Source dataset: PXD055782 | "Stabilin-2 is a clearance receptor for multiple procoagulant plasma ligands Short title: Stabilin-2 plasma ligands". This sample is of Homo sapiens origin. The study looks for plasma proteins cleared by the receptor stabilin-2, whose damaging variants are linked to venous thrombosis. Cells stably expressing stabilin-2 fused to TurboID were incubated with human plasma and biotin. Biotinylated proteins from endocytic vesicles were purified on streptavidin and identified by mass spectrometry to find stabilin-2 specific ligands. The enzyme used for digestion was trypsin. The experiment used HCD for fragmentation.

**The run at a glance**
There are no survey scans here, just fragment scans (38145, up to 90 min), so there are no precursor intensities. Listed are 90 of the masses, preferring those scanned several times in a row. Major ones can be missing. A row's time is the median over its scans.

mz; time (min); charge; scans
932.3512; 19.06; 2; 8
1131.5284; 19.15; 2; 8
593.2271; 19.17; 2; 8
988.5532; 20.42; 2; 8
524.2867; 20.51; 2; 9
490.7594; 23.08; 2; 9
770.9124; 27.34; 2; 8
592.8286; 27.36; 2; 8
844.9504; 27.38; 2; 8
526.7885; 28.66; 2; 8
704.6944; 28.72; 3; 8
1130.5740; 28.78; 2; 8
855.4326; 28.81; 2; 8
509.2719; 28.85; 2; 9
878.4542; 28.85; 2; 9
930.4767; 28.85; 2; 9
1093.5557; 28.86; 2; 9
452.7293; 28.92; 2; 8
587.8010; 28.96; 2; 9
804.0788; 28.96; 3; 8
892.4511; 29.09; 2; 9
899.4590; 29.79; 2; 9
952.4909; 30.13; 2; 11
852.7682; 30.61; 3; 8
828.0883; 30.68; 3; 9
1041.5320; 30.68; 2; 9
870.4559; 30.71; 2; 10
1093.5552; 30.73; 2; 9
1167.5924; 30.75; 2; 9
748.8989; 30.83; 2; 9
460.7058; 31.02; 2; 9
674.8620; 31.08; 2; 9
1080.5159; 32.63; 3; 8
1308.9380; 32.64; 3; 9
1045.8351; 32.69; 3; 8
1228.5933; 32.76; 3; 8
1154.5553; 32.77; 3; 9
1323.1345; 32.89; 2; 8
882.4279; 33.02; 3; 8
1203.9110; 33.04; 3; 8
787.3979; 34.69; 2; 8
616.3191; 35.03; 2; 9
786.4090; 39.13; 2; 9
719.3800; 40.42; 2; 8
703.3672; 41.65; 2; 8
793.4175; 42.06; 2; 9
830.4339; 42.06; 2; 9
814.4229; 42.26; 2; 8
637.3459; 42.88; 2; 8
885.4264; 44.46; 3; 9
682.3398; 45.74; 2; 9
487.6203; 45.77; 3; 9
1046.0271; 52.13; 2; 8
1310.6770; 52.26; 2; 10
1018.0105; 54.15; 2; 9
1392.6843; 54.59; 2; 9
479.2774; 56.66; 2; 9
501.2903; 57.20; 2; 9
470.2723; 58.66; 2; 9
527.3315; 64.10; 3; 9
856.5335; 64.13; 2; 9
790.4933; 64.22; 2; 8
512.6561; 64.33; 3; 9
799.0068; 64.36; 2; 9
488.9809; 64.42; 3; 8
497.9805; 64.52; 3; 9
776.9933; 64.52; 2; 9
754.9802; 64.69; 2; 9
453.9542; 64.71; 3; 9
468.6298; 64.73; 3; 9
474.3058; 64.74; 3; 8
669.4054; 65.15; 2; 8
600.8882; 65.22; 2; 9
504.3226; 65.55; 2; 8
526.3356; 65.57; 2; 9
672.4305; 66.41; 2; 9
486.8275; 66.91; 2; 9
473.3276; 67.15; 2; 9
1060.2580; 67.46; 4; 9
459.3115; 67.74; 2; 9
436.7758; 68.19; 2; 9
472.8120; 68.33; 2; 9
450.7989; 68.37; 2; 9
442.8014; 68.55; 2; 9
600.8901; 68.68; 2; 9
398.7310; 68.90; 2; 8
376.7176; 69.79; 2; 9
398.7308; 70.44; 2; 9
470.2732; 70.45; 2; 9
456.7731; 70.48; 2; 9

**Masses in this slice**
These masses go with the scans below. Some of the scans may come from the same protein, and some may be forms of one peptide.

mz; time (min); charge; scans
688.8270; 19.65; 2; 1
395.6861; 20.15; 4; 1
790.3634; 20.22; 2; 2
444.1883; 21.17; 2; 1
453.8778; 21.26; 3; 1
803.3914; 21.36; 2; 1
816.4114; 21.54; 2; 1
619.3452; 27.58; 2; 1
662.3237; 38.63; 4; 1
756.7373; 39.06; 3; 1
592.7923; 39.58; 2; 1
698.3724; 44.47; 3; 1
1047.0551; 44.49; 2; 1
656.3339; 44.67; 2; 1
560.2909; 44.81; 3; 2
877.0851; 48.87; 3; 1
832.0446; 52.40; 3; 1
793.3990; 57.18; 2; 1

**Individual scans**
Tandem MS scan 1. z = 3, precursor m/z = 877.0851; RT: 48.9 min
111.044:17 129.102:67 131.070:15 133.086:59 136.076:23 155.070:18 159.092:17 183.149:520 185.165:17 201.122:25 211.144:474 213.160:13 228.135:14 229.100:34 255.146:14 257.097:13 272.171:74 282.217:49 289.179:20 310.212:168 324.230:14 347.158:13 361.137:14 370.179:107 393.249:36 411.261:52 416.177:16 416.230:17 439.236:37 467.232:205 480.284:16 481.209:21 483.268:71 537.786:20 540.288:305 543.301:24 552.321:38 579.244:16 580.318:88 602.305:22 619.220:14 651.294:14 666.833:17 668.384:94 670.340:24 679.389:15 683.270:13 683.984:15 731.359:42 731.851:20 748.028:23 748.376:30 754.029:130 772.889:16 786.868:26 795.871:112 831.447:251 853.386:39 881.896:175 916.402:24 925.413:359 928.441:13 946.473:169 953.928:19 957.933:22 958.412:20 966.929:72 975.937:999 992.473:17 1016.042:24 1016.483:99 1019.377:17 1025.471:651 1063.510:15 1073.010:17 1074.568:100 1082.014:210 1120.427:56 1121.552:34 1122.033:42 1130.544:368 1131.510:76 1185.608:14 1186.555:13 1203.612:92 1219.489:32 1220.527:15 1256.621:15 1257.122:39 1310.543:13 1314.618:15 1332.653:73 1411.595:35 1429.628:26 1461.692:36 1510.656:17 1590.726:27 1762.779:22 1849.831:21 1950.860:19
ID: C(pyrocam)ILPLVTSGDEEEEKDYKGPNPR
Estimated probability: 75%
Close rivals: nothing close
Peak assignments: {"Imm-Y": 136.076, "LP-CO internal": 183.149, "LV-CO internal": 185.165, "VT internal": 201.122, "LP internal": 211.144, "LV internal": 213.160, "a2": 229.100, "y2-NH3": 255.146, "b2": 257.097, "y2": 272.171, "PLV internal": 310.212, "ILP internal": 324.230, "TSGD internal": 361.137, "b3": 370.179, "PLVT internal": 411.261, "y7²⁺": 416.230, "a4": 439.236, "b4": 467.232, "y4": 483.268, "y9²⁺": 537.786, "y5": 540.288, "a5": 552.321, "b5": 580.318, "y10²⁺": 602.305, "y11²⁺": 666.833, "y6": 668.384, "b6": 679.389, "y12²⁺": 731.359, "y20³⁺": 754.029, "y13-H2O²⁺": 786.868, "y13²⁺": 795.871, "y7": 831.447, "y14²⁺": 853.386, "y15²⁺": 881.896, "y16-H2O²⁺": 916.402, "y16²⁺": 925.413, "y8": 946.473, "y17-H2O²⁺": 966.929, "y17²⁺": 975.937, "y18²⁺": 1025.471, "y19-H2O²⁺": 1073.010, "y9": 1074.568, "y19²⁺": 1082.014, "y20-NH3²⁺": 1122.033, "y20²⁺": 1130.544, "y10-H2O": 1185.608, "y10": 1203.612, "y11": 1332.653, "y12": 1461.692, "y13": 1590.726, "y15": 1762.779, "y16": 1849.831, "y17": 1950.860}

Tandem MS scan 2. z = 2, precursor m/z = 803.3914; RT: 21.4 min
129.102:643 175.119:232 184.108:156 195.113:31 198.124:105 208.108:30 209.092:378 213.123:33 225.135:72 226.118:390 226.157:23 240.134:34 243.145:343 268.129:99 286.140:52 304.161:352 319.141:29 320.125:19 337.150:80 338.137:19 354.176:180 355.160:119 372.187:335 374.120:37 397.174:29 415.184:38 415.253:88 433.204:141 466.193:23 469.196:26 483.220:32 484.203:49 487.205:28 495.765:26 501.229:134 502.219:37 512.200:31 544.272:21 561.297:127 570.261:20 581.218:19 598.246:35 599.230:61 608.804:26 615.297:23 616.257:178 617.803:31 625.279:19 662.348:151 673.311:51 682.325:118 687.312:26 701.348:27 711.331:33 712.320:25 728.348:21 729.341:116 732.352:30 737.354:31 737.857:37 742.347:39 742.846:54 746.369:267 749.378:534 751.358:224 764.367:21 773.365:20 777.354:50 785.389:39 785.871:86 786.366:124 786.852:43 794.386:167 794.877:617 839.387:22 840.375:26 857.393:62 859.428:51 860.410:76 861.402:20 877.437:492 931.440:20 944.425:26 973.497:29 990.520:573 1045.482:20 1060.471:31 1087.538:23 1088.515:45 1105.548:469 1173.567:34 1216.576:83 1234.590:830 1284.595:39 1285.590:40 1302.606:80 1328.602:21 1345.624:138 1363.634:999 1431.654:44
ID: NKEEDLQSTKEER
Estimated probability: 99%
Close rivals: nothing close
Peak assignments: {"y1": 175.119, "b2-H2O": 225.135, "b2-NH3": 226.118, "b2": 243.145, "y2": 304.161, "b3-H2O": 354.176, "b3-NH3": 355.160, "b3": 372.187, "EED internal": 374.120, "y3": 433.204, "b4-H2O": 483.220, "b4-NH3": 484.203, "EEDL internal": 487.205, "y8²⁺": 495.765, "b4": 501.229, "y4-NH3": 544.272, "y4": 561.297, "b5-H2O": 598.246, "b5-NH3": 599.230, "b5": 616.257, "y10²⁺": 617.803, "y5": 662.348, "y11-H2O²⁺": 673.311, "y11²⁺": 682.325, "a6": 701.348, "b6-H2O": 711.331, "b6-NH3": 712.320, "b6": 729.341, "y6-NH3": 732.352, "y12-NH3²⁺": 737.857, "y12²⁺": 746.369, "y6": 749.378, "prec-H2O²⁺": 794.386, "prec-NH3²⁺": 794.877, "b7-H2O": 839.387, "b7-NH3": 840.375, "b7": 857.393, "y7-H2O": 859.428, "y7-NH3": 860.410, "y7": 877.437, "b8": 944.425, "y8-NH3": 973.497, "y8": 990.520, "b9": 1045.482, "y9-H2O": 1087.538, "y9-NH3": 1088.515, "y9": 1105.548, "b10": 1173.567, "y10-H2O": 1216.576, "y10": 1234.590, "b11-H2O": 1284.595, "b11-NH3": 1285.590, "b11": 1302.606, "y11-H2O": 1345.624, "y11": 1363.634, "b12": 1431.654}

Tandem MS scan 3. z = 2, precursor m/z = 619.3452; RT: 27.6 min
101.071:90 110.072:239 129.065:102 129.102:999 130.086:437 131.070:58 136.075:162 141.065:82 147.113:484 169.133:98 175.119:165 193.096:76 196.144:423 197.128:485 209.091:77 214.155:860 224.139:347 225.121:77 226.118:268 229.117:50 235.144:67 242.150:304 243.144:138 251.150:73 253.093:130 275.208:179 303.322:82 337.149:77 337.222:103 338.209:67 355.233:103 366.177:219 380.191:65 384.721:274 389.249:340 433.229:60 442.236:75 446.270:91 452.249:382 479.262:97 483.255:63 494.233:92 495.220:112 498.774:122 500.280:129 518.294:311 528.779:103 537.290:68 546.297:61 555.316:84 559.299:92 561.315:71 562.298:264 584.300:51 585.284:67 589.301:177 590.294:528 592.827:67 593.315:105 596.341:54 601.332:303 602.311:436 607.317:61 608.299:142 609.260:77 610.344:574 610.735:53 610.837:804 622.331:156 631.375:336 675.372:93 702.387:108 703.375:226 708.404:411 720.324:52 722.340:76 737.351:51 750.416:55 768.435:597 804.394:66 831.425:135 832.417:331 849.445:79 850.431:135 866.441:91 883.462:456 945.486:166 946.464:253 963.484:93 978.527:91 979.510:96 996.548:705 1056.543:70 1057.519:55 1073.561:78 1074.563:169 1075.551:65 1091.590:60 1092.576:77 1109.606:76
ID: QLLDHLENKK
Estimated probability: 90%
Close rivals: nothing close
Peak assignments: {"a1": 101.071, "Imm-H": 110.072, "y1-H2O": 129.102, "y1-NH3": 130.086, "y1": 147.113, "a2": 214.155, "b2-H2O": 224.139, "b2-NH3": 225.121, "LD internal": 229.117, "b2": 242.150, "NK internal": 243.144, "HL internal": 251.150, "DH internal": 253.093, "y2": 275.208, "b3-H2O": 337.222, "b3-NH3": 338.209, "b3": 355.233, "LDH internal": 366.177, "HLE internal": 380.191, "y6²⁺": 384.721, "y3": 389.249, "y7-H2O²⁺": 433.229, "y7²⁺": 442.236, "b4-H2O": 452.249, "LLDH internal": 479.262, "HLEN internal": 494.233, "DHLE internal": 495.220, "y8²⁺": 498.774, "y4-H2O": 500.280, "y4": 518.294, "b9-H2O²⁺": 537.290, "b9²⁺": 546.297, "y9²⁺": 555.316, "b5-NH3": 590.294, "b5": 607.317, "prec-H2O²⁺": 610.344, "prec-NH3²⁺": 610.837, "y5": 631.375, "b6-H2O": 702.387, "b6-NH3": 703.375, "y6-H2O": 750.416, "y6": 768.435, "b7-H2O": 831.425, "b7-NH3": 832.417, "b7": 849.445, "y7-NH3": 866.441, "y7": 883.462, "b8-H2O": 945.486, "b8-NH3": 946.464, "b8": 963.484, "y8-H2O": 978.527, "y8-NH3": 979.510, "y8": 996.548, "b9-H2O": 1073.561, "b9-NH3": 1074.563, "b9": 1091.590}

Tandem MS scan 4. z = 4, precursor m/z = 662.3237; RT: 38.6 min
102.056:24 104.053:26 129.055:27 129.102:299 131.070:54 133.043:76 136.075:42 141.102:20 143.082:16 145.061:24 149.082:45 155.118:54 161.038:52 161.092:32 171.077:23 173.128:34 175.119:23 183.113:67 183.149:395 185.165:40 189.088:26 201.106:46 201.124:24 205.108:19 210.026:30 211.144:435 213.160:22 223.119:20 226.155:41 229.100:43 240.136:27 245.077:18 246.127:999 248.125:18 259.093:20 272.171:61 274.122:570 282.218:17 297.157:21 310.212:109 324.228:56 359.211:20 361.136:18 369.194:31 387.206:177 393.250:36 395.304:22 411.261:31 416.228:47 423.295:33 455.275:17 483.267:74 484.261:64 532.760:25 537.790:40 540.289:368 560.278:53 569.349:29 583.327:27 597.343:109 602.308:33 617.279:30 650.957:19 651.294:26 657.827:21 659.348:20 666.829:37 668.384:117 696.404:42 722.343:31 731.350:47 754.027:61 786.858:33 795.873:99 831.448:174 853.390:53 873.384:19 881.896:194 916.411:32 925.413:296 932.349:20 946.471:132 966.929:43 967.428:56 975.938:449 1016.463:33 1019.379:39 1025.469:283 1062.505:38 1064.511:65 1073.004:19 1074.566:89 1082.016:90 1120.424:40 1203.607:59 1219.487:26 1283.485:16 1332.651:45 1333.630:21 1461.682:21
ID: C(cam)ILPLVTSGDEEEEKDYKGPNPR
Estimated probability: 99%
Close rivals: nothing close
Peak assignments: {"Imm-E": 102.056, "a1": 133.043, "Imm-Y": 136.075, "SG internal": 145.061, "TS-CO internal": 161.092, "TS-H2O internal": 171.077, "VT-CO internal": 173.128, "y1": 175.119, "VT-H2O internal": 183.113, "LP-CO internal": 183.149, "LV-CO internal": 185.165, "TS internal": 189.088, "VT internal": 201.124, "LP internal": 211.144, "LV internal": 213.160, "DE internal": 245.077, "a2": 246.127, "EE internal": 259.093, "y2": 272.171, "b2": 274.122, "PLV internal": 310.212, "ILP internal": 324.228, "a3": 359.211, "TSGD internal": 361.136, "b3-H2O": 369.194, "b3": 387.206, "PLVT internal": 411.261, "y7²⁺": 416.228, "LPLV internal": 423.295, "y4": 483.267, "b4": 484.261, "y9²⁺": 537.790, "y5": 540.289, "a5": 569.349, "b5": 597.343, "y10²⁺": 602.308, "y16³⁺": 617.279, "y17³⁺": 650.957, "y17³⁺ isotope": 651.294, "prec-H2O⁴⁺": 657.827, "y11²⁺": 666.829, "y6": 668.384, "b6": 696.404, "y12-H2O²⁺": 722.343, "y12²⁺": 731.350, "y20³⁺": 754.027, "y13-H2O²⁺": 786.858, "y13²⁺": 795.873, "y7": 831.448, "y14²⁺": 853.390, "y15-NH3²⁺": 873.384, "y15²⁺": 881.896, "y16-H2O²⁺": 916.411, "y16²⁺": 925.413, "y8": 946.471, "y17-H2O²⁺": 966.929, "y17-NH3²⁺": 967.428, "y17²⁺": 975.938, "y18-H2O²⁺": 1016.463, "y18²⁺": 1025.469, "y19-H2O²⁺": 1073.004, "y9": 1074.566, "y19²⁺": 1082.016, "y10": 1203.607, "y11": 1332.651, "y12": 1461.682}

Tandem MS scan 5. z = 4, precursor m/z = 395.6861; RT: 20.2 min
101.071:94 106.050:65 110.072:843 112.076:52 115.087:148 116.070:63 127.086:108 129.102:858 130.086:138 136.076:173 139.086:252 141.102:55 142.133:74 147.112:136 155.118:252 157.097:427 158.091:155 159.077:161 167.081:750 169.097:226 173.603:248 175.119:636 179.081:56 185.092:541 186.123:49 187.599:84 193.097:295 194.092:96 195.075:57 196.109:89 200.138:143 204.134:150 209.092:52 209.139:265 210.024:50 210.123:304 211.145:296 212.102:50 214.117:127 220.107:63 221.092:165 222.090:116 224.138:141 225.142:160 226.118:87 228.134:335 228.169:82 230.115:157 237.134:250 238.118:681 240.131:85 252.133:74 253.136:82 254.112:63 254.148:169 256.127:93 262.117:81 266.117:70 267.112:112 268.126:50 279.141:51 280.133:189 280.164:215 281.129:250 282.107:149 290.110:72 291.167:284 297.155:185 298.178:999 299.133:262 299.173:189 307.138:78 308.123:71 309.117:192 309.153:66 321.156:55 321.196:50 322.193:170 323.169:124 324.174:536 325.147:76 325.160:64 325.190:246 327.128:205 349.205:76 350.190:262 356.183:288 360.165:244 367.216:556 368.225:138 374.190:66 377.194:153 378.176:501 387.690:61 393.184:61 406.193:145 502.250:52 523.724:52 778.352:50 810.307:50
ID: HVHQYHEDKDSGK
Estimated probability: 99%
Close rivals: nothing close
Peak assignments: {"Imm-Q": 101.071, "Imm-H": 110.072, "y1-H2O": 129.102, "y1-NH3": 130.086, "Imm-Y": 136.076, "y1": 147.112, "y2-H2O": 186.123, "b3²⁺": 187.599, "y2": 204.134, "a2": 209.139, "b2": 237.134, "b6³⁺": 268.126, "y3": 291.167, "y6²⁺": 325.160, "b3-H2O": 356.183, "y9³⁺": 360.165, "b3": 374.190, "b6-NH3²⁺": 393.184, "y4": 406.193, "b4": 502.250, "b8²⁺": 523.724, "y7": 778.352}

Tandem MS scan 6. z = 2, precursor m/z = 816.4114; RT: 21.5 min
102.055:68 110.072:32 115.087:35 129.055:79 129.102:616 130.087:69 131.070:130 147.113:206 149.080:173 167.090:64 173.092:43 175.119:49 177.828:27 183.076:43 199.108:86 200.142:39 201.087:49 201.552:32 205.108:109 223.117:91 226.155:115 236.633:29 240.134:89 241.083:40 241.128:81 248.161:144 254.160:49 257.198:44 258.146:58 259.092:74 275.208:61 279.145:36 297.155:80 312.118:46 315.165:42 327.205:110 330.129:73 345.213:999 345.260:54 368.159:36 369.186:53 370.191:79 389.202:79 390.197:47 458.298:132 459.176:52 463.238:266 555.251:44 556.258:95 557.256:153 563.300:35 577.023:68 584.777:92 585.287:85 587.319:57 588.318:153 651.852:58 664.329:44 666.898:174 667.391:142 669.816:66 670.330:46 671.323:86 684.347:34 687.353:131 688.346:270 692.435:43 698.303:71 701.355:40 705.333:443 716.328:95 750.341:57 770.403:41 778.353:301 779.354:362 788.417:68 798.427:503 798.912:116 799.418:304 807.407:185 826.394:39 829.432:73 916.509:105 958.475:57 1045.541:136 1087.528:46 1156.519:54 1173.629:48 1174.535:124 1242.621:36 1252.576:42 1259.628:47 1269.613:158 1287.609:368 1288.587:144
ID: EAEEKEKSNEIPTK
Estimated probability: 99%
Close rivals: nothing close
Peak assignments: {"a1": 102.055, "y1-H2O": 129.102, "y1-NH3": 130.087, "y1": 147.113, "a2": 173.092, "b2-H2O": 183.076, "b2": 201.087, "y2": 248.161, "b3-H2O": 312.118, "y3-H2O": 327.205, "b3": 330.129, "y3": 345.213, "y4": 458.298, "b4": 459.176, "y11²⁺": 651.852, "b6-H2O": 698.303, "y7-H2O": 770.403, "y7": 788.417, "prec-H2O²⁺": 807.407, "b7-H2O": 826.394, "y8": 916.509, "b10-H2O": 1156.519, "b10": 1174.535, "b11": 1287.609}

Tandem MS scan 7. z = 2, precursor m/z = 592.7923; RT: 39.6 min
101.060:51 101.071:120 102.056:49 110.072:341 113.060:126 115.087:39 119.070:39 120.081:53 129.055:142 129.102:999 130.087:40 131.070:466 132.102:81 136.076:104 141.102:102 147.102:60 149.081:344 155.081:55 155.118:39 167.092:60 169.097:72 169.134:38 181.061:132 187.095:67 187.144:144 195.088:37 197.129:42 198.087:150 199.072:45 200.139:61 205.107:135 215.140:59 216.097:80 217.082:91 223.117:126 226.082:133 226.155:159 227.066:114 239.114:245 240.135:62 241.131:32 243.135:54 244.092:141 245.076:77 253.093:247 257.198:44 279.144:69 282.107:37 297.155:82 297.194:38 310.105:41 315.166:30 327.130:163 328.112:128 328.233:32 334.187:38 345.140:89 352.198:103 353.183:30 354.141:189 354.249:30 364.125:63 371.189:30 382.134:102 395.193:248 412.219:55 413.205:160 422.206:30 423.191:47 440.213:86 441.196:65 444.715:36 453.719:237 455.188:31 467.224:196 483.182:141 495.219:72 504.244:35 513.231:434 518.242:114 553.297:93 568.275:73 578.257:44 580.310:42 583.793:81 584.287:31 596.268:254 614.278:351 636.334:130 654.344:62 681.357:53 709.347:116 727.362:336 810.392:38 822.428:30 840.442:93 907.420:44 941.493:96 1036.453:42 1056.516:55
ID: QDTILTHDEL
Estimated probability: 99%
Close rivals: nothing close
Peak assignments: {"a1": 101.071, "Imm-E": 102.056, "Imm-H": 110.072, "y1": 132.102, "a2": 216.097, "b2-H2O": 226.082, "b2-NH3": 227.066, "y2-H2O": 243.135, "b2": 244.092, "b3-H2O": 327.130, "b3-NH3": 328.112, "LTH-H2O internal": 334.187, "b3": 345.140, "LTH internal": 352.198, "THD internal": 354.141, "HDE-H2O internal": 364.125, "HDE internal": 382.134, "b4-H2O": 440.213, "b4-NH3": 441.196, "b8-H2O²⁺": 453.719, "LTHD internal": 467.224, "THDE internal": 483.182, "y4-H2O": 495.219, "y4": 513.231, "b9-H2O²⁺": 518.242, "b5-H2O": 553.297, "prec-H2O²⁺": 583.793, "y5-H2O": 596.268, "y5": 614.278, "b6-H2O": 654.344, "y6-H2O": 709.347, "y6": 727.362, "y7-H2O": 822.428, "y7": 840.442, "b8-NH3": 907.420, "y8": 941.493, "b9-NH3": 1036.453, "y9": 1056.516}

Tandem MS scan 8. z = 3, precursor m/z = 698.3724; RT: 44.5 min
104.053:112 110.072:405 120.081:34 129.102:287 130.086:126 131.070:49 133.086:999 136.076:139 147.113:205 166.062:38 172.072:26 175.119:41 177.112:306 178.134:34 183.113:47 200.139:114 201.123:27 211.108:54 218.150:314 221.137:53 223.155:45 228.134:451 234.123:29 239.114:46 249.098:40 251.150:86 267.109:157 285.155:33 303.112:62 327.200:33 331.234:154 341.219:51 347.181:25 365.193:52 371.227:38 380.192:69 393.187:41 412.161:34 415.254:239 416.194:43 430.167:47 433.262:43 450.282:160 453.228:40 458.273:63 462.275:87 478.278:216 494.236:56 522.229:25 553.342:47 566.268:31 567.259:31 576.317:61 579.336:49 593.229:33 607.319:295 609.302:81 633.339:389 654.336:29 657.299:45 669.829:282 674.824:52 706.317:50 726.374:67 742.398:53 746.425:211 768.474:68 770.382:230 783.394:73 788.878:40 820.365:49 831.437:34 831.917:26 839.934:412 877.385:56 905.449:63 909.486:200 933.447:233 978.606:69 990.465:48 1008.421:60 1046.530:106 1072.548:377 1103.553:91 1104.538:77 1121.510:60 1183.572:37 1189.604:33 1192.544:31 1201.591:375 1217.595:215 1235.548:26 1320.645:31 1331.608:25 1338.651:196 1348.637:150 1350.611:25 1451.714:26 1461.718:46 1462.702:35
ID: TGQKINIHEYYLGNMLAK
Estimated probability: 90%
Close rivals: nothing close
Peak assignments: {"Imm-M": 104.053, "Imm-H": 110.072, "y1-H2O": 129.102, "y1-NH3": 130.086, "Imm-Y": 136.076, "y1": 147.113, "y2-H2O": 200.139, "y2-NH3": 201.123, "y2": 218.150, "LGN internal": 285.155, "GNM internal": 303.112, "y3": 331.234, "INI internal": 341.219, "NIH internal": 365.193, "IHE internal": 380.192, "LGNM internal": 416.194, "y4": 462.275, "INIH internal": 478.278, "NIHE internal": 494.236, "y5": 576.317, "y6": 633.339, "y11²⁺": 669.829, "y12²⁺": 726.374, "y7": 746.425, "y13²⁺": 783.394, "y14²⁺": 839.934, "y8": 909.486, "y9": 1072.548, "y10-H2O": 1183.572, "y10": 1201.591, "y11-H2O": 1320.645, "y11": 1338.651}

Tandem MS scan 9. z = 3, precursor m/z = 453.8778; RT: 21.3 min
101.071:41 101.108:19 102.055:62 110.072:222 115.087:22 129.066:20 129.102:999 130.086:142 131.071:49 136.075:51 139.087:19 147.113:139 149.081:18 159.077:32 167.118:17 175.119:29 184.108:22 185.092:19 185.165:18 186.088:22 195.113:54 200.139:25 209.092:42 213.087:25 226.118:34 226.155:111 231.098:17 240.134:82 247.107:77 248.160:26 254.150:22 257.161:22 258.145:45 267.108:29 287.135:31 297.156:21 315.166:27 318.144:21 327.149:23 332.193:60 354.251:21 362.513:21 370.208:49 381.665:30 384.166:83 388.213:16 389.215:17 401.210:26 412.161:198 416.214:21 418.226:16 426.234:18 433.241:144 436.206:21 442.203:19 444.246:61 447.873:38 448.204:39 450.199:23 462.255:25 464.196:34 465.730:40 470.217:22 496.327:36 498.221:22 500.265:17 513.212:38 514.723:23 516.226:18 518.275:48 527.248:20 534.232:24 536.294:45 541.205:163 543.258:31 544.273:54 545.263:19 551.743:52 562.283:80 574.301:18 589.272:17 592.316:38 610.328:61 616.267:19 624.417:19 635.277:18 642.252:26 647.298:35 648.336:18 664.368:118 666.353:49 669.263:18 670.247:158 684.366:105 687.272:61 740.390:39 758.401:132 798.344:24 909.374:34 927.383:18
ID: (pyro)-QYHEEKETGQK
Estimated probability: 99%
Close rivals: nothing close
Peak assignments: {"Imm-Q": 101.071, "Imm-K": 101.108, "Imm-E": 102.055, "Imm-H": 110.072, "y1-H2O": 129.102, "y1-NH3": 130.086, "Imm-Y": 136.075, "y1": 147.113, "a2": 247.107, "y2-H2O": 257.161, "y2-NH3": 258.145, "TGQ internal": 287.135, "y3-NH3": 315.166, "y3": 332.193, "y9³⁺": 362.513, "a3": 384.166, "y7-H2O²⁺": 401.210, "b3": 412.161, "y4-NH3": 416.214, "y4": 433.241, "prec-H2O³⁺": 447.873, "prec-NH3³⁺": 448.204, "b7²⁺": 464.196, "y8-H2O²⁺": 465.730, "a4": 513.212, "b8²⁺": 514.723, "EEKE internal": 516.226, "b4": 541.205, "y5-H2O": 544.273, "y5": 562.283, "a5": 642.252, "b5": 670.247, "b6": 798.344, "b7-H2O": 909.374, "b7": 927.383}

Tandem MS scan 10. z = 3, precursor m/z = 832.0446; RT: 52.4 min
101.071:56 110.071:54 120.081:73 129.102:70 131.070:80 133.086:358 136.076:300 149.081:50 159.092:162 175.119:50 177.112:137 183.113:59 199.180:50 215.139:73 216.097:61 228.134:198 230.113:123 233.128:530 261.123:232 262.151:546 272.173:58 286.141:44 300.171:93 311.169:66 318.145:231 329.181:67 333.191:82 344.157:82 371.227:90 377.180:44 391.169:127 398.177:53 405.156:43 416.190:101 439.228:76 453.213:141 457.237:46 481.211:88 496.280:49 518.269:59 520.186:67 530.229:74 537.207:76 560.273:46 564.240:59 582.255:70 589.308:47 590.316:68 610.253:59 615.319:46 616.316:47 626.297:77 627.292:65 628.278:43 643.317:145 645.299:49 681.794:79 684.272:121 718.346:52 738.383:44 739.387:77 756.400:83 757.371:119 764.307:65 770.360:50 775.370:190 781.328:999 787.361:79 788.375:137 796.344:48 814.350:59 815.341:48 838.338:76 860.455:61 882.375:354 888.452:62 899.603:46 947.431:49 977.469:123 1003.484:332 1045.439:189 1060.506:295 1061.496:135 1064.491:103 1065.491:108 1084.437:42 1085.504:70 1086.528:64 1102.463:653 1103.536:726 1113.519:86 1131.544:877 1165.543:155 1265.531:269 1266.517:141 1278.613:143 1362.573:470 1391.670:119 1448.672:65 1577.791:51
ID: ELRDFNLDGAPYGYTPFC(cam)DSR via the M+1 peak
Estimated probability: 90%
Close rivals: nothing close
Peak assignments: {"Imm-F": 120.081, "Imm-Y": 136.076, "y1": 175.119, "a2": 215.139, "NL internal": 228.134, "PY-CO internal": 233.128, "PY internal": 261.123, "y2": 262.151, "LDG internal": 286.141, "PYG internal": 318.145, "y3": 377.180, "y6²⁺": 391.169, "PFC(cam) internal": 405.156, "PYGY internal": 481.211, "y4-NH3": 520.186, "y4": 537.207, "PYGYT internal": 582.255, "b5-H2O": 643.317, "y11²⁺": 681.794, "y5": 684.272, "b6-H2O": 757.371, "y6-NH3": 764.307, "b6": 775.370, "y6": 781.328, "y7": 882.375, "b7": 888.452, "b8": 1003.484, "y8": 1045.439, "b9": 1060.506, "y9-H2O": 1084.437, "y9": 1102.463, "b10-H2O": 1113.519, "b10": 1131.544, "y10": 1265.531, "y11": 1362.573, "b12": 1391.670, "b13": 1448.672}

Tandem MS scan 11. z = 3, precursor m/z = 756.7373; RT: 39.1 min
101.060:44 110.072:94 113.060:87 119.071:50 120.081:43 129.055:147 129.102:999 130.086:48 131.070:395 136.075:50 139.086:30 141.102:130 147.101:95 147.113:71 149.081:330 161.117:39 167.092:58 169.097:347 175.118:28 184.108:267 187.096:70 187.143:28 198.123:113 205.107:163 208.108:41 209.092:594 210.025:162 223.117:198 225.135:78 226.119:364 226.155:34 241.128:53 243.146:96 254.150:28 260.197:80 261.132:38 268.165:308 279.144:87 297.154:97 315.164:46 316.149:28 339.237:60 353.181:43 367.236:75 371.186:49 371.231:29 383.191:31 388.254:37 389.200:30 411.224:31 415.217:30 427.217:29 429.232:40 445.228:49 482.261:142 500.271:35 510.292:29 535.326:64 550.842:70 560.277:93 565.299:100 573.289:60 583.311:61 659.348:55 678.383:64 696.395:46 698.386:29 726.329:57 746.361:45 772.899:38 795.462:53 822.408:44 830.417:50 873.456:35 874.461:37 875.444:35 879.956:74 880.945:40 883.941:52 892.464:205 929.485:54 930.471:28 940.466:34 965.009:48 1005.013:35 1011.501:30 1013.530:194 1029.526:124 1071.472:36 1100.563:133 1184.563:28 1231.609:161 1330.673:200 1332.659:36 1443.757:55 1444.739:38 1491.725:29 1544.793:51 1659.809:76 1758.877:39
ID: NKPAVVDTIVMAHHGYFQLK
Estimated probability: 99%
Close rivals: nothing close
Peak assignments: {"Imm-H": 110.072, "Imm-F": 120.081, "y1-H2O": 129.102, "y1-NH3": 130.086, "Imm-Y": 136.075, "y1": 147.113, "b2-H2O": 225.135, "b2-NH3": 226.119, "b2": 243.146, "y2": 260.197, "y4²⁺": 268.165, "VDT internal": 316.149, "PAVV internal": 367.236, "y3-NH3": 371.231, "y3": 388.254, "VVDT internal": 415.217, "VDTI internal": 429.232, "PAVVD internal": 482.261, "b10-H2O²⁺": 510.292, "y4": 535.326, "PAVVDT internal": 583.311, "y5": 698.386, "y13²⁺": 772.899, "y14²⁺": 830.417, "y7-NH3": 875.444, "y15²⁺": 879.956, "y7": 892.464, "y16²⁺": 929.485, "y17²⁺": 965.009, "b18²⁺": 1005.013, "y18²⁺": 1013.530, "y8": 1029.526, "y9": 1100.563, "y10": 1231.609, "y11": 1330.673, "y12": 1443.757, "y13": 1544.793, "y14": 1659.809, "y15": 1758.877}

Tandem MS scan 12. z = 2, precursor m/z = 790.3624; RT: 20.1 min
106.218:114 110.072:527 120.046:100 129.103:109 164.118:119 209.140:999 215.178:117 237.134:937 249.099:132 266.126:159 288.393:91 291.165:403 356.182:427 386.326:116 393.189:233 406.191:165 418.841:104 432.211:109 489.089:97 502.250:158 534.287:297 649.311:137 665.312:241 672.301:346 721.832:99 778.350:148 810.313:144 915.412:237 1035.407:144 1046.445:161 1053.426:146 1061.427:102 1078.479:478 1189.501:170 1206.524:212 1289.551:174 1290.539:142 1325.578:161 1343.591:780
Same neutral mass as scan 5, in a different charge state and at about the same time. Shared peaks include scan 5's b2, b4, y3, y4 and y7.
ID: HVHQYHEDKDSGK
Estimated probability: 99%
Close rivals: nothing close
Peak assignments: {"Imm-H": 110.072, "y1-H2O": 129.103, "a2": 209.140, "b2": 237.134, "HQ internal": 266.126, "y3": 291.165, "b3-H2O": 356.182, "y4": 406.191, "b4": 502.250, "y5": 534.287, "y6": 649.311, "b5": 665.312, "y11²⁺": 672.301, "y12²⁺": 721.832, "y7": 778.350, "y8": 915.412, "b8": 1046.445, "y9": 1078.479, "y10-NH3": 1189.501, "y10": 1206.524, "b10": 1289.551, "y11-H2O": 1325.578, "y11": 1343.591}

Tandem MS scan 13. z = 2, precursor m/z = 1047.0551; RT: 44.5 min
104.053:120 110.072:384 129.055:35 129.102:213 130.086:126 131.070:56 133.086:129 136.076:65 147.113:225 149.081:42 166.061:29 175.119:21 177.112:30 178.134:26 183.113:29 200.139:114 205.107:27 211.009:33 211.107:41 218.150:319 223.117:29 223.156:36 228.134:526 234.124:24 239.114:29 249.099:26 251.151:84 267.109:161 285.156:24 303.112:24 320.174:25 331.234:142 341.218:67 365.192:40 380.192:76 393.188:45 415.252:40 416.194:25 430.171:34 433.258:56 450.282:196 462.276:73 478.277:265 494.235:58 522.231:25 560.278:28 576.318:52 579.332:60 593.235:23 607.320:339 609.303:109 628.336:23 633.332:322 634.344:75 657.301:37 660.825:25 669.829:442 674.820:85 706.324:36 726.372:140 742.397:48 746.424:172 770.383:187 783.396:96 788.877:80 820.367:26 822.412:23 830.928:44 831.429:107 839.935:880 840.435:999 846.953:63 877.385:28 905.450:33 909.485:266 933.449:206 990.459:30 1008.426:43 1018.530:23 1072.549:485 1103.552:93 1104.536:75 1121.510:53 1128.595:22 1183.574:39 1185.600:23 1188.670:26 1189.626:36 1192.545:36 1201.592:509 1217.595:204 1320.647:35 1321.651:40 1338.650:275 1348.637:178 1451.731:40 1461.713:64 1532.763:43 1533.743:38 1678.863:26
Same neutral mass as scan 8, in a different charge state and at about the same time. The peaks in common include that scan's y8, y9, y10, y11, y11²⁺, y12²⁺, y13²⁺ and y14²⁺.
ID: TGQKINIHEYYLGNMLAK
Estimated probability: 90%
Close rivals: nothing close
Peak assignments: {"Imm-M": 104.053, "Imm-H": 110.072, "y1-H2O": 129.102, "y1-NH3": 130.086, "Imm-Y": 136.076, "y1": 147.113, "y2-H2O": 200.139, "y2": 218.150, "IH-CO internal": 223.156, "IN internal": 228.134, "HE-CO internal": 239.114, "HE-H2O internal": 249.099, "IH internal": 251.151, "HE internal": 267.109, "LGN internal": 285.156, "GNM internal": 303.112, "y3": 331.234, "INI internal": 341.218, "NIH internal": 365.192, "IHE internal": 380.192, "LGNM internal": 416.194, "HEY internal": 430.171, "y4": 462.276, "INIH internal": 478.277, "NIHE internal": 494.235, "y5": 576.318, "HEYY internal": 593.235, "y11-H2O²⁺": 660.825, "y11²⁺": 669.829, "y12²⁺": 726.372, "y7": 746.424, "y13²⁺": 783.396, "y14-H2O²⁺": 830.928, "y14-NH3²⁺": 831.429, "y14²⁺": 839.935, "y14²⁺ isotope": 840.435, "y8": 909.485, "y9": 1072.549, "y10-H2O": 1183.574, "y10": 1201.592, "y11-H2O": 1320.647, "y11-H2O isotope": 1321.651, "y11": 1338.650, "y12": 1451.731, "y14": 1678.863}

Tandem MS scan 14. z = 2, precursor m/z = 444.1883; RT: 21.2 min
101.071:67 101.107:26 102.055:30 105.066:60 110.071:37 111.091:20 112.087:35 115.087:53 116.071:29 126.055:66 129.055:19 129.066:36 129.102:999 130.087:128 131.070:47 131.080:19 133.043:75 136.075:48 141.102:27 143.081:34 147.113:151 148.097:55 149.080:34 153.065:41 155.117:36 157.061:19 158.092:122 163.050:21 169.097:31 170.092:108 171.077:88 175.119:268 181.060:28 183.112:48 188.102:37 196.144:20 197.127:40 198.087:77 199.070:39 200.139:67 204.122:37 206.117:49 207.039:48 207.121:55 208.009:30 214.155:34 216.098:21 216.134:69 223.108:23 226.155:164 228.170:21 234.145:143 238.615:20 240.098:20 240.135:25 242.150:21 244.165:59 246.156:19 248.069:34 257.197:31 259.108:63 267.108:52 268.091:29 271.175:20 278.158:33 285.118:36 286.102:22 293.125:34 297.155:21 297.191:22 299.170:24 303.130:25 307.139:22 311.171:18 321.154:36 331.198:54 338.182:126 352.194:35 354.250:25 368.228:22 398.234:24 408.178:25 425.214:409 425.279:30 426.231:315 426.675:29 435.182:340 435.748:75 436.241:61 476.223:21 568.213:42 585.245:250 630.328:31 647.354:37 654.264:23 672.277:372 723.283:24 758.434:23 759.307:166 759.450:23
ID: QSSC(cam)SYR
Estimated probability: 99%
Close rivals: nothing close
Peak assignments: {"a1": 101.071, "Imm-R-NH3": 112.087, "Imm-C(cam)": 133.043, "Imm-Y": 136.075, "y1-NH3": 158.092, "y1": 175.119, "a2": 188.102, "b2-H2O": 198.087, "b2-NH3": 199.070, "b2": 216.098, "b3-H2O": 285.118, "b3-NH3": 286.102, "y4²⁺": 293.125, "b3": 303.130, "y2-NH3": 321.154, "y2": 338.182, "y3": 425.214, "prec-H2O²⁺": 435.182, "y4-NH3": 568.213, "y4": 585.245, "y5-H2O": 654.264, "y5": 672.277, "y6": 759.307}

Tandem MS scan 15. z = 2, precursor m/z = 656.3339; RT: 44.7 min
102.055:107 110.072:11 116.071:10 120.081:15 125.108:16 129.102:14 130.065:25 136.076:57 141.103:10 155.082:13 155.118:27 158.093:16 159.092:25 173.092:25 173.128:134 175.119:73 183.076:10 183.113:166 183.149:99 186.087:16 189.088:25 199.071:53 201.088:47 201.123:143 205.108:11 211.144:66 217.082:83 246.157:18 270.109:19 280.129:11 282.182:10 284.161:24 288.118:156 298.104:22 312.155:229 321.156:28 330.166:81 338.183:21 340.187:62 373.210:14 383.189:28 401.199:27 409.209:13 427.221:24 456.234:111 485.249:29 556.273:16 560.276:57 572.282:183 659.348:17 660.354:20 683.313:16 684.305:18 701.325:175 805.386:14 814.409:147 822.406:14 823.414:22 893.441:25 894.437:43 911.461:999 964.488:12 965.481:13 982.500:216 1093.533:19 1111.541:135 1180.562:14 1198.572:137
ID: LSEAPLESFYR
Estimated probability: 99%
Close rivals: nothing close
Peak assignments: {"Imm-E": 102.055, "Imm-F": 120.081, "Imm-Y": 136.076, "y1-NH3": 158.093, "EA-CO internal": 173.092, "a2": 173.128, "y1": 175.119, "EA-H2O internal": 183.076, "b2-H2O": 183.113, "PL-CO internal": 183.149, "SE-CO internal": 189.088, "SE-H2O internal": 199.071, "EA internal": 201.088, "b2": 201.123, "PL internal": 211.144, "SE internal": 217.082, "SEA-H2O internal": 270.109, "APL internal": 282.182, "SEA internal": 288.118, "b3-H2O": 312.155, "y2-NH3": 321.156, "b3": 330.166, "y2": 338.183, "PLE internal": 340.187, "a4": 373.210, "b4-H2O": 383.189, "b4": 401.199, "PLES internal": 427.221, "y7²⁺": 456.234, "y3": 485.249, "y9²⁺": 556.273, "y4": 572.282, "y5-H2O": 683.313, "y5-NH3": 684.305, "y5": 701.325, "y6": 814.409, "y7-NH3": 894.437, "y7": 911.461, "y8-H2O": 964.488, "y8": 982.500, "y9-H2O": 1093.533, "y9": 1111.541, "y10-H2O": 1180.562, "y10": 1198.572}

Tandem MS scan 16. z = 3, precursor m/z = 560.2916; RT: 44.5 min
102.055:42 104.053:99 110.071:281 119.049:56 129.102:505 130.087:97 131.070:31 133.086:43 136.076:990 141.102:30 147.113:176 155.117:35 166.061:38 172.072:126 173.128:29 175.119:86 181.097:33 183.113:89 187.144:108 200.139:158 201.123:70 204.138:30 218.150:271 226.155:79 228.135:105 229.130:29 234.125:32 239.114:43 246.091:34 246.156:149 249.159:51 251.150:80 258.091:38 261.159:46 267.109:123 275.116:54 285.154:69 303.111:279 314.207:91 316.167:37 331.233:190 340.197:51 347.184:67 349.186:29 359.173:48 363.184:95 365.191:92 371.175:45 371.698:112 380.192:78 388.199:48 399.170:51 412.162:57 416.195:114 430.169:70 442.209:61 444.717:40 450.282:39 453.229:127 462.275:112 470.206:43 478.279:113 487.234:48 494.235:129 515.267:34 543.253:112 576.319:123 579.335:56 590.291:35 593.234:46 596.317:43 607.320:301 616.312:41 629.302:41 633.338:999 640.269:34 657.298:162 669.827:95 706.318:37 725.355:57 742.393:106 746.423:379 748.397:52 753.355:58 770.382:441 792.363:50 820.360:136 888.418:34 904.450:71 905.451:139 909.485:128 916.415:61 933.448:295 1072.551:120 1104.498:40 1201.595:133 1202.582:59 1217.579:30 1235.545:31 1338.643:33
Against scan 8, this peptide measures about 414.24 Da lighter. Recurring here: scan 8's y5, y6, y7, y8, y9, y10, y11 and y11²⁺.
ID: INIHEYYLGNMLAK
Estimated probability: 99%
Close rivals: nothing close
Peak assignments: {"Imm-E": 102.055, "Imm-M": 104.053, "Imm-H": 110.071, "y1-H2O": 129.102, "y1-NH3": 130.087, "Imm-Y": 136.076, "y1": 147.113, "GN internal": 172.072, "a2": 200.139, "y2-NH3": 201.123, "y2": 218.150, "b2": 228.135, "HE-CO internal": 239.114, "NM internal": 246.091, "IH internal": 251.150, "HE internal": 267.109, "LGN internal": 285.154, "GNM internal": 303.111, "y3-NH3": 314.207, "MLA internal": 316.167, "y3": 331.233, "NML internal": 359.173, "NIH internal": 365.191, "IHE internal": 380.192, "HEY-H2O internal": 412.162, "LGNM internal": 416.195, "HEY internal": 430.169, "a4": 450.282, "y4": 462.275, "b4": 478.279, "NIHE internal": 494.235, "IHEY internal": 543.253, "y5": 576.319, "b5-NH3": 590.291, "HEYY internal": 593.234, "b5": 607.320, "y6-NH3": 616.312, "y6": 633.338, "y11²⁺": 669.827, "a6": 742.393, "y7": 746.423, "b6-NH3": 753.355, "b6": 770.382, "a7": 905.451, "y8": 909.485, "b7-NH3": 916.415, "b7": 933.448, "y9": 1072.551, "y10": 1201.595, "y11": 1338.643}

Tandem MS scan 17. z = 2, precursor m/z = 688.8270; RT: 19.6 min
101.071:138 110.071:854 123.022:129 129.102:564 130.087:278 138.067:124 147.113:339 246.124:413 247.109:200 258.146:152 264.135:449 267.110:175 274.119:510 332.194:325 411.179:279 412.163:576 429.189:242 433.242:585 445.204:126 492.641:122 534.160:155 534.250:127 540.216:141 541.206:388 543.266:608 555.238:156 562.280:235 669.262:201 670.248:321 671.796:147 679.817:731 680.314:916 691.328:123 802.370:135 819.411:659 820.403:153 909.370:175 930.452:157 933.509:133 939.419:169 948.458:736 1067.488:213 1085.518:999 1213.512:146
Compared with scan 9, this peptide measures about 17.03 Da heavier. Shared peaks include that scan's y1, y3, y4 and y5. Shifted by that mass: scan 9's b3 to 429.189.
ID: QYHEEKETGQK
Estimated probability: 99%
Close rivals: nothing close
Peak assignments: {"a1": 101.071, "Imm-H": 110.071, "y1-H2O": 129.102, "y1-NH3": 130.087, "y1": 147.113, "y2-NH3": 258.146, "a2": 264.135, "HE internal": 267.110, "b2-H2O": 274.119, "y3": 332.194, "b3-H2O": 411.179, "b3-NH3": 412.163, "b3": 429.189, "y4": 433.242, "b4-H2O": 540.216, "b4-NH3": 541.206, "y9²⁺": 543.266, "y5": 562.280, "b5-H2O": 669.262, "b5-NH3": 670.248, "prec-H2O²⁺": 679.817, "prec-NH3²⁺": 680.314, "y8-H2O": 930.452, "y8": 948.458, "y9": 1085.518, "b10-NH3": 1213.512}

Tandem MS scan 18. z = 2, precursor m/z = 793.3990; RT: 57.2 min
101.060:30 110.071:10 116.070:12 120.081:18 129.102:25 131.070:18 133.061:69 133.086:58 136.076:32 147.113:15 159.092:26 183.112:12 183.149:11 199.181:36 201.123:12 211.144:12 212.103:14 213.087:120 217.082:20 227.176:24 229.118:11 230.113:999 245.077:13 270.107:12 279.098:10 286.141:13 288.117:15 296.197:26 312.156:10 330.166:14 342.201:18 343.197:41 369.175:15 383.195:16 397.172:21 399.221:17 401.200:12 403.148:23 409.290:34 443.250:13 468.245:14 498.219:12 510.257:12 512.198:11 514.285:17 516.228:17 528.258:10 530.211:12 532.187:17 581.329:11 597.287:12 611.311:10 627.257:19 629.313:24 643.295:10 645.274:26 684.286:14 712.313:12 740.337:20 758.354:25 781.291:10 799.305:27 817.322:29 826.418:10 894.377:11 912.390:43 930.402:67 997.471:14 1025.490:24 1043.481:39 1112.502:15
ID: ILDTADEN(deam)GLLSLPN
Estimated probability: 98%
Close rivals: nothing close
Peak assignments: {"y1": 133.061, "LS-H2O internal": 183.112, "LP-CO internal": 183.149, "a2": 199.181, "LS internal": 201.123, "LP internal": 211.144, "y2-H2O": 212.103, "y2-NH3": 213.087, "DT internal": 217.082, "b2": 227.176, "LD internal": 229.118, "y2": 230.113, "DE internal": 245.077, "DTA-H2O internal": 270.107, "N(deam)GL internal": 286.141, "DTA internal": 288.117, "LDT-H2O internal": 312.156, "LDT internal": 330.166, "b3": 342.201, "y3": 343.197, "N(deam)GLL internal": 399.221, "LDTA internal": 401.200, "DTAD internal": 403.148, "b4": 443.250, "b5": 514.285, "b6": 629.313, "b7-H2O": 740.337, "b7": 758.354, "b9-H2O": 912.390, "b9": 930.402, "b10": 1043.481}

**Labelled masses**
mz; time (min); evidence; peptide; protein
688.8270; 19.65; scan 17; QYHEEKETGQK; ERLEC1
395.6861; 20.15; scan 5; HVHQYHEDKDSGK; ERLEC1
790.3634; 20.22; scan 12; HVHQYHEDKDSGK; ERLEC1
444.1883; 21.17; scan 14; QSSC(cam)SYR; ERLEC1
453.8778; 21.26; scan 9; (pyro)-QYHEEKETGQK; ERLEC1
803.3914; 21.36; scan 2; NKEEDLQSTKEER; ERLEC1
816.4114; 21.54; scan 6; EAEEKEKSNEIPTK; ERLEC1
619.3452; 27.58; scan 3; QLLDHLENKK; UGGT2
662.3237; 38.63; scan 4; C(cam)ILPLVTSGDEEEEKDYKGPNPR; ERLEC1
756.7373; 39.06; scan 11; NKPAVVDTIVMAHHGYFQLK; UGGT2
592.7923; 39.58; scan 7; QDTILTHDEL; UGGT2
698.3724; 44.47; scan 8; TGQKINIHEYYLGNMLAK; ERLEC1
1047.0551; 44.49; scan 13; TGQKINIHEYYLGNMLAK; ERLEC1
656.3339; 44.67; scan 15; LSEAPLESFYR; UGGT2
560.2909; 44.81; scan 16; INIHEYYLGNMLAK; ERLEC1
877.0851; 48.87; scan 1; C(pyrocam)ILPLVTSGDEEEEKDYKGPNPR (uncertain); ERLEC1, if the peptide is right
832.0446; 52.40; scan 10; ELRDFNLDGAPYGYTPFC(cam)DSR via the M+1 peak; -
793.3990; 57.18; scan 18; ILDTADEN(deam)GLLSLPN; ERLEC1

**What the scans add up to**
- Scans 2, 4, 5, 6, 8, 9, 12, 13, 14, 16, 17 and 18: 9 peptides of Endoplasmic reticulum lectin 1 (ERLEC1, Q96DZ1). These scans cover residues 79-101, 110-116, 133-157, 166-179, 291-303, 361-373 and 469-483 of its 483 residues. Scan 1 may belong here too.
- Scans 3, 7, 11 and 15: 4 peptides of UDP-glucose:glycoprotein glucosyltransferase 2 (UGGT2, Q9NYU1). These scans cover residues 1006-1016, 1116-1135 and 1497-1516 of its 1516 residues.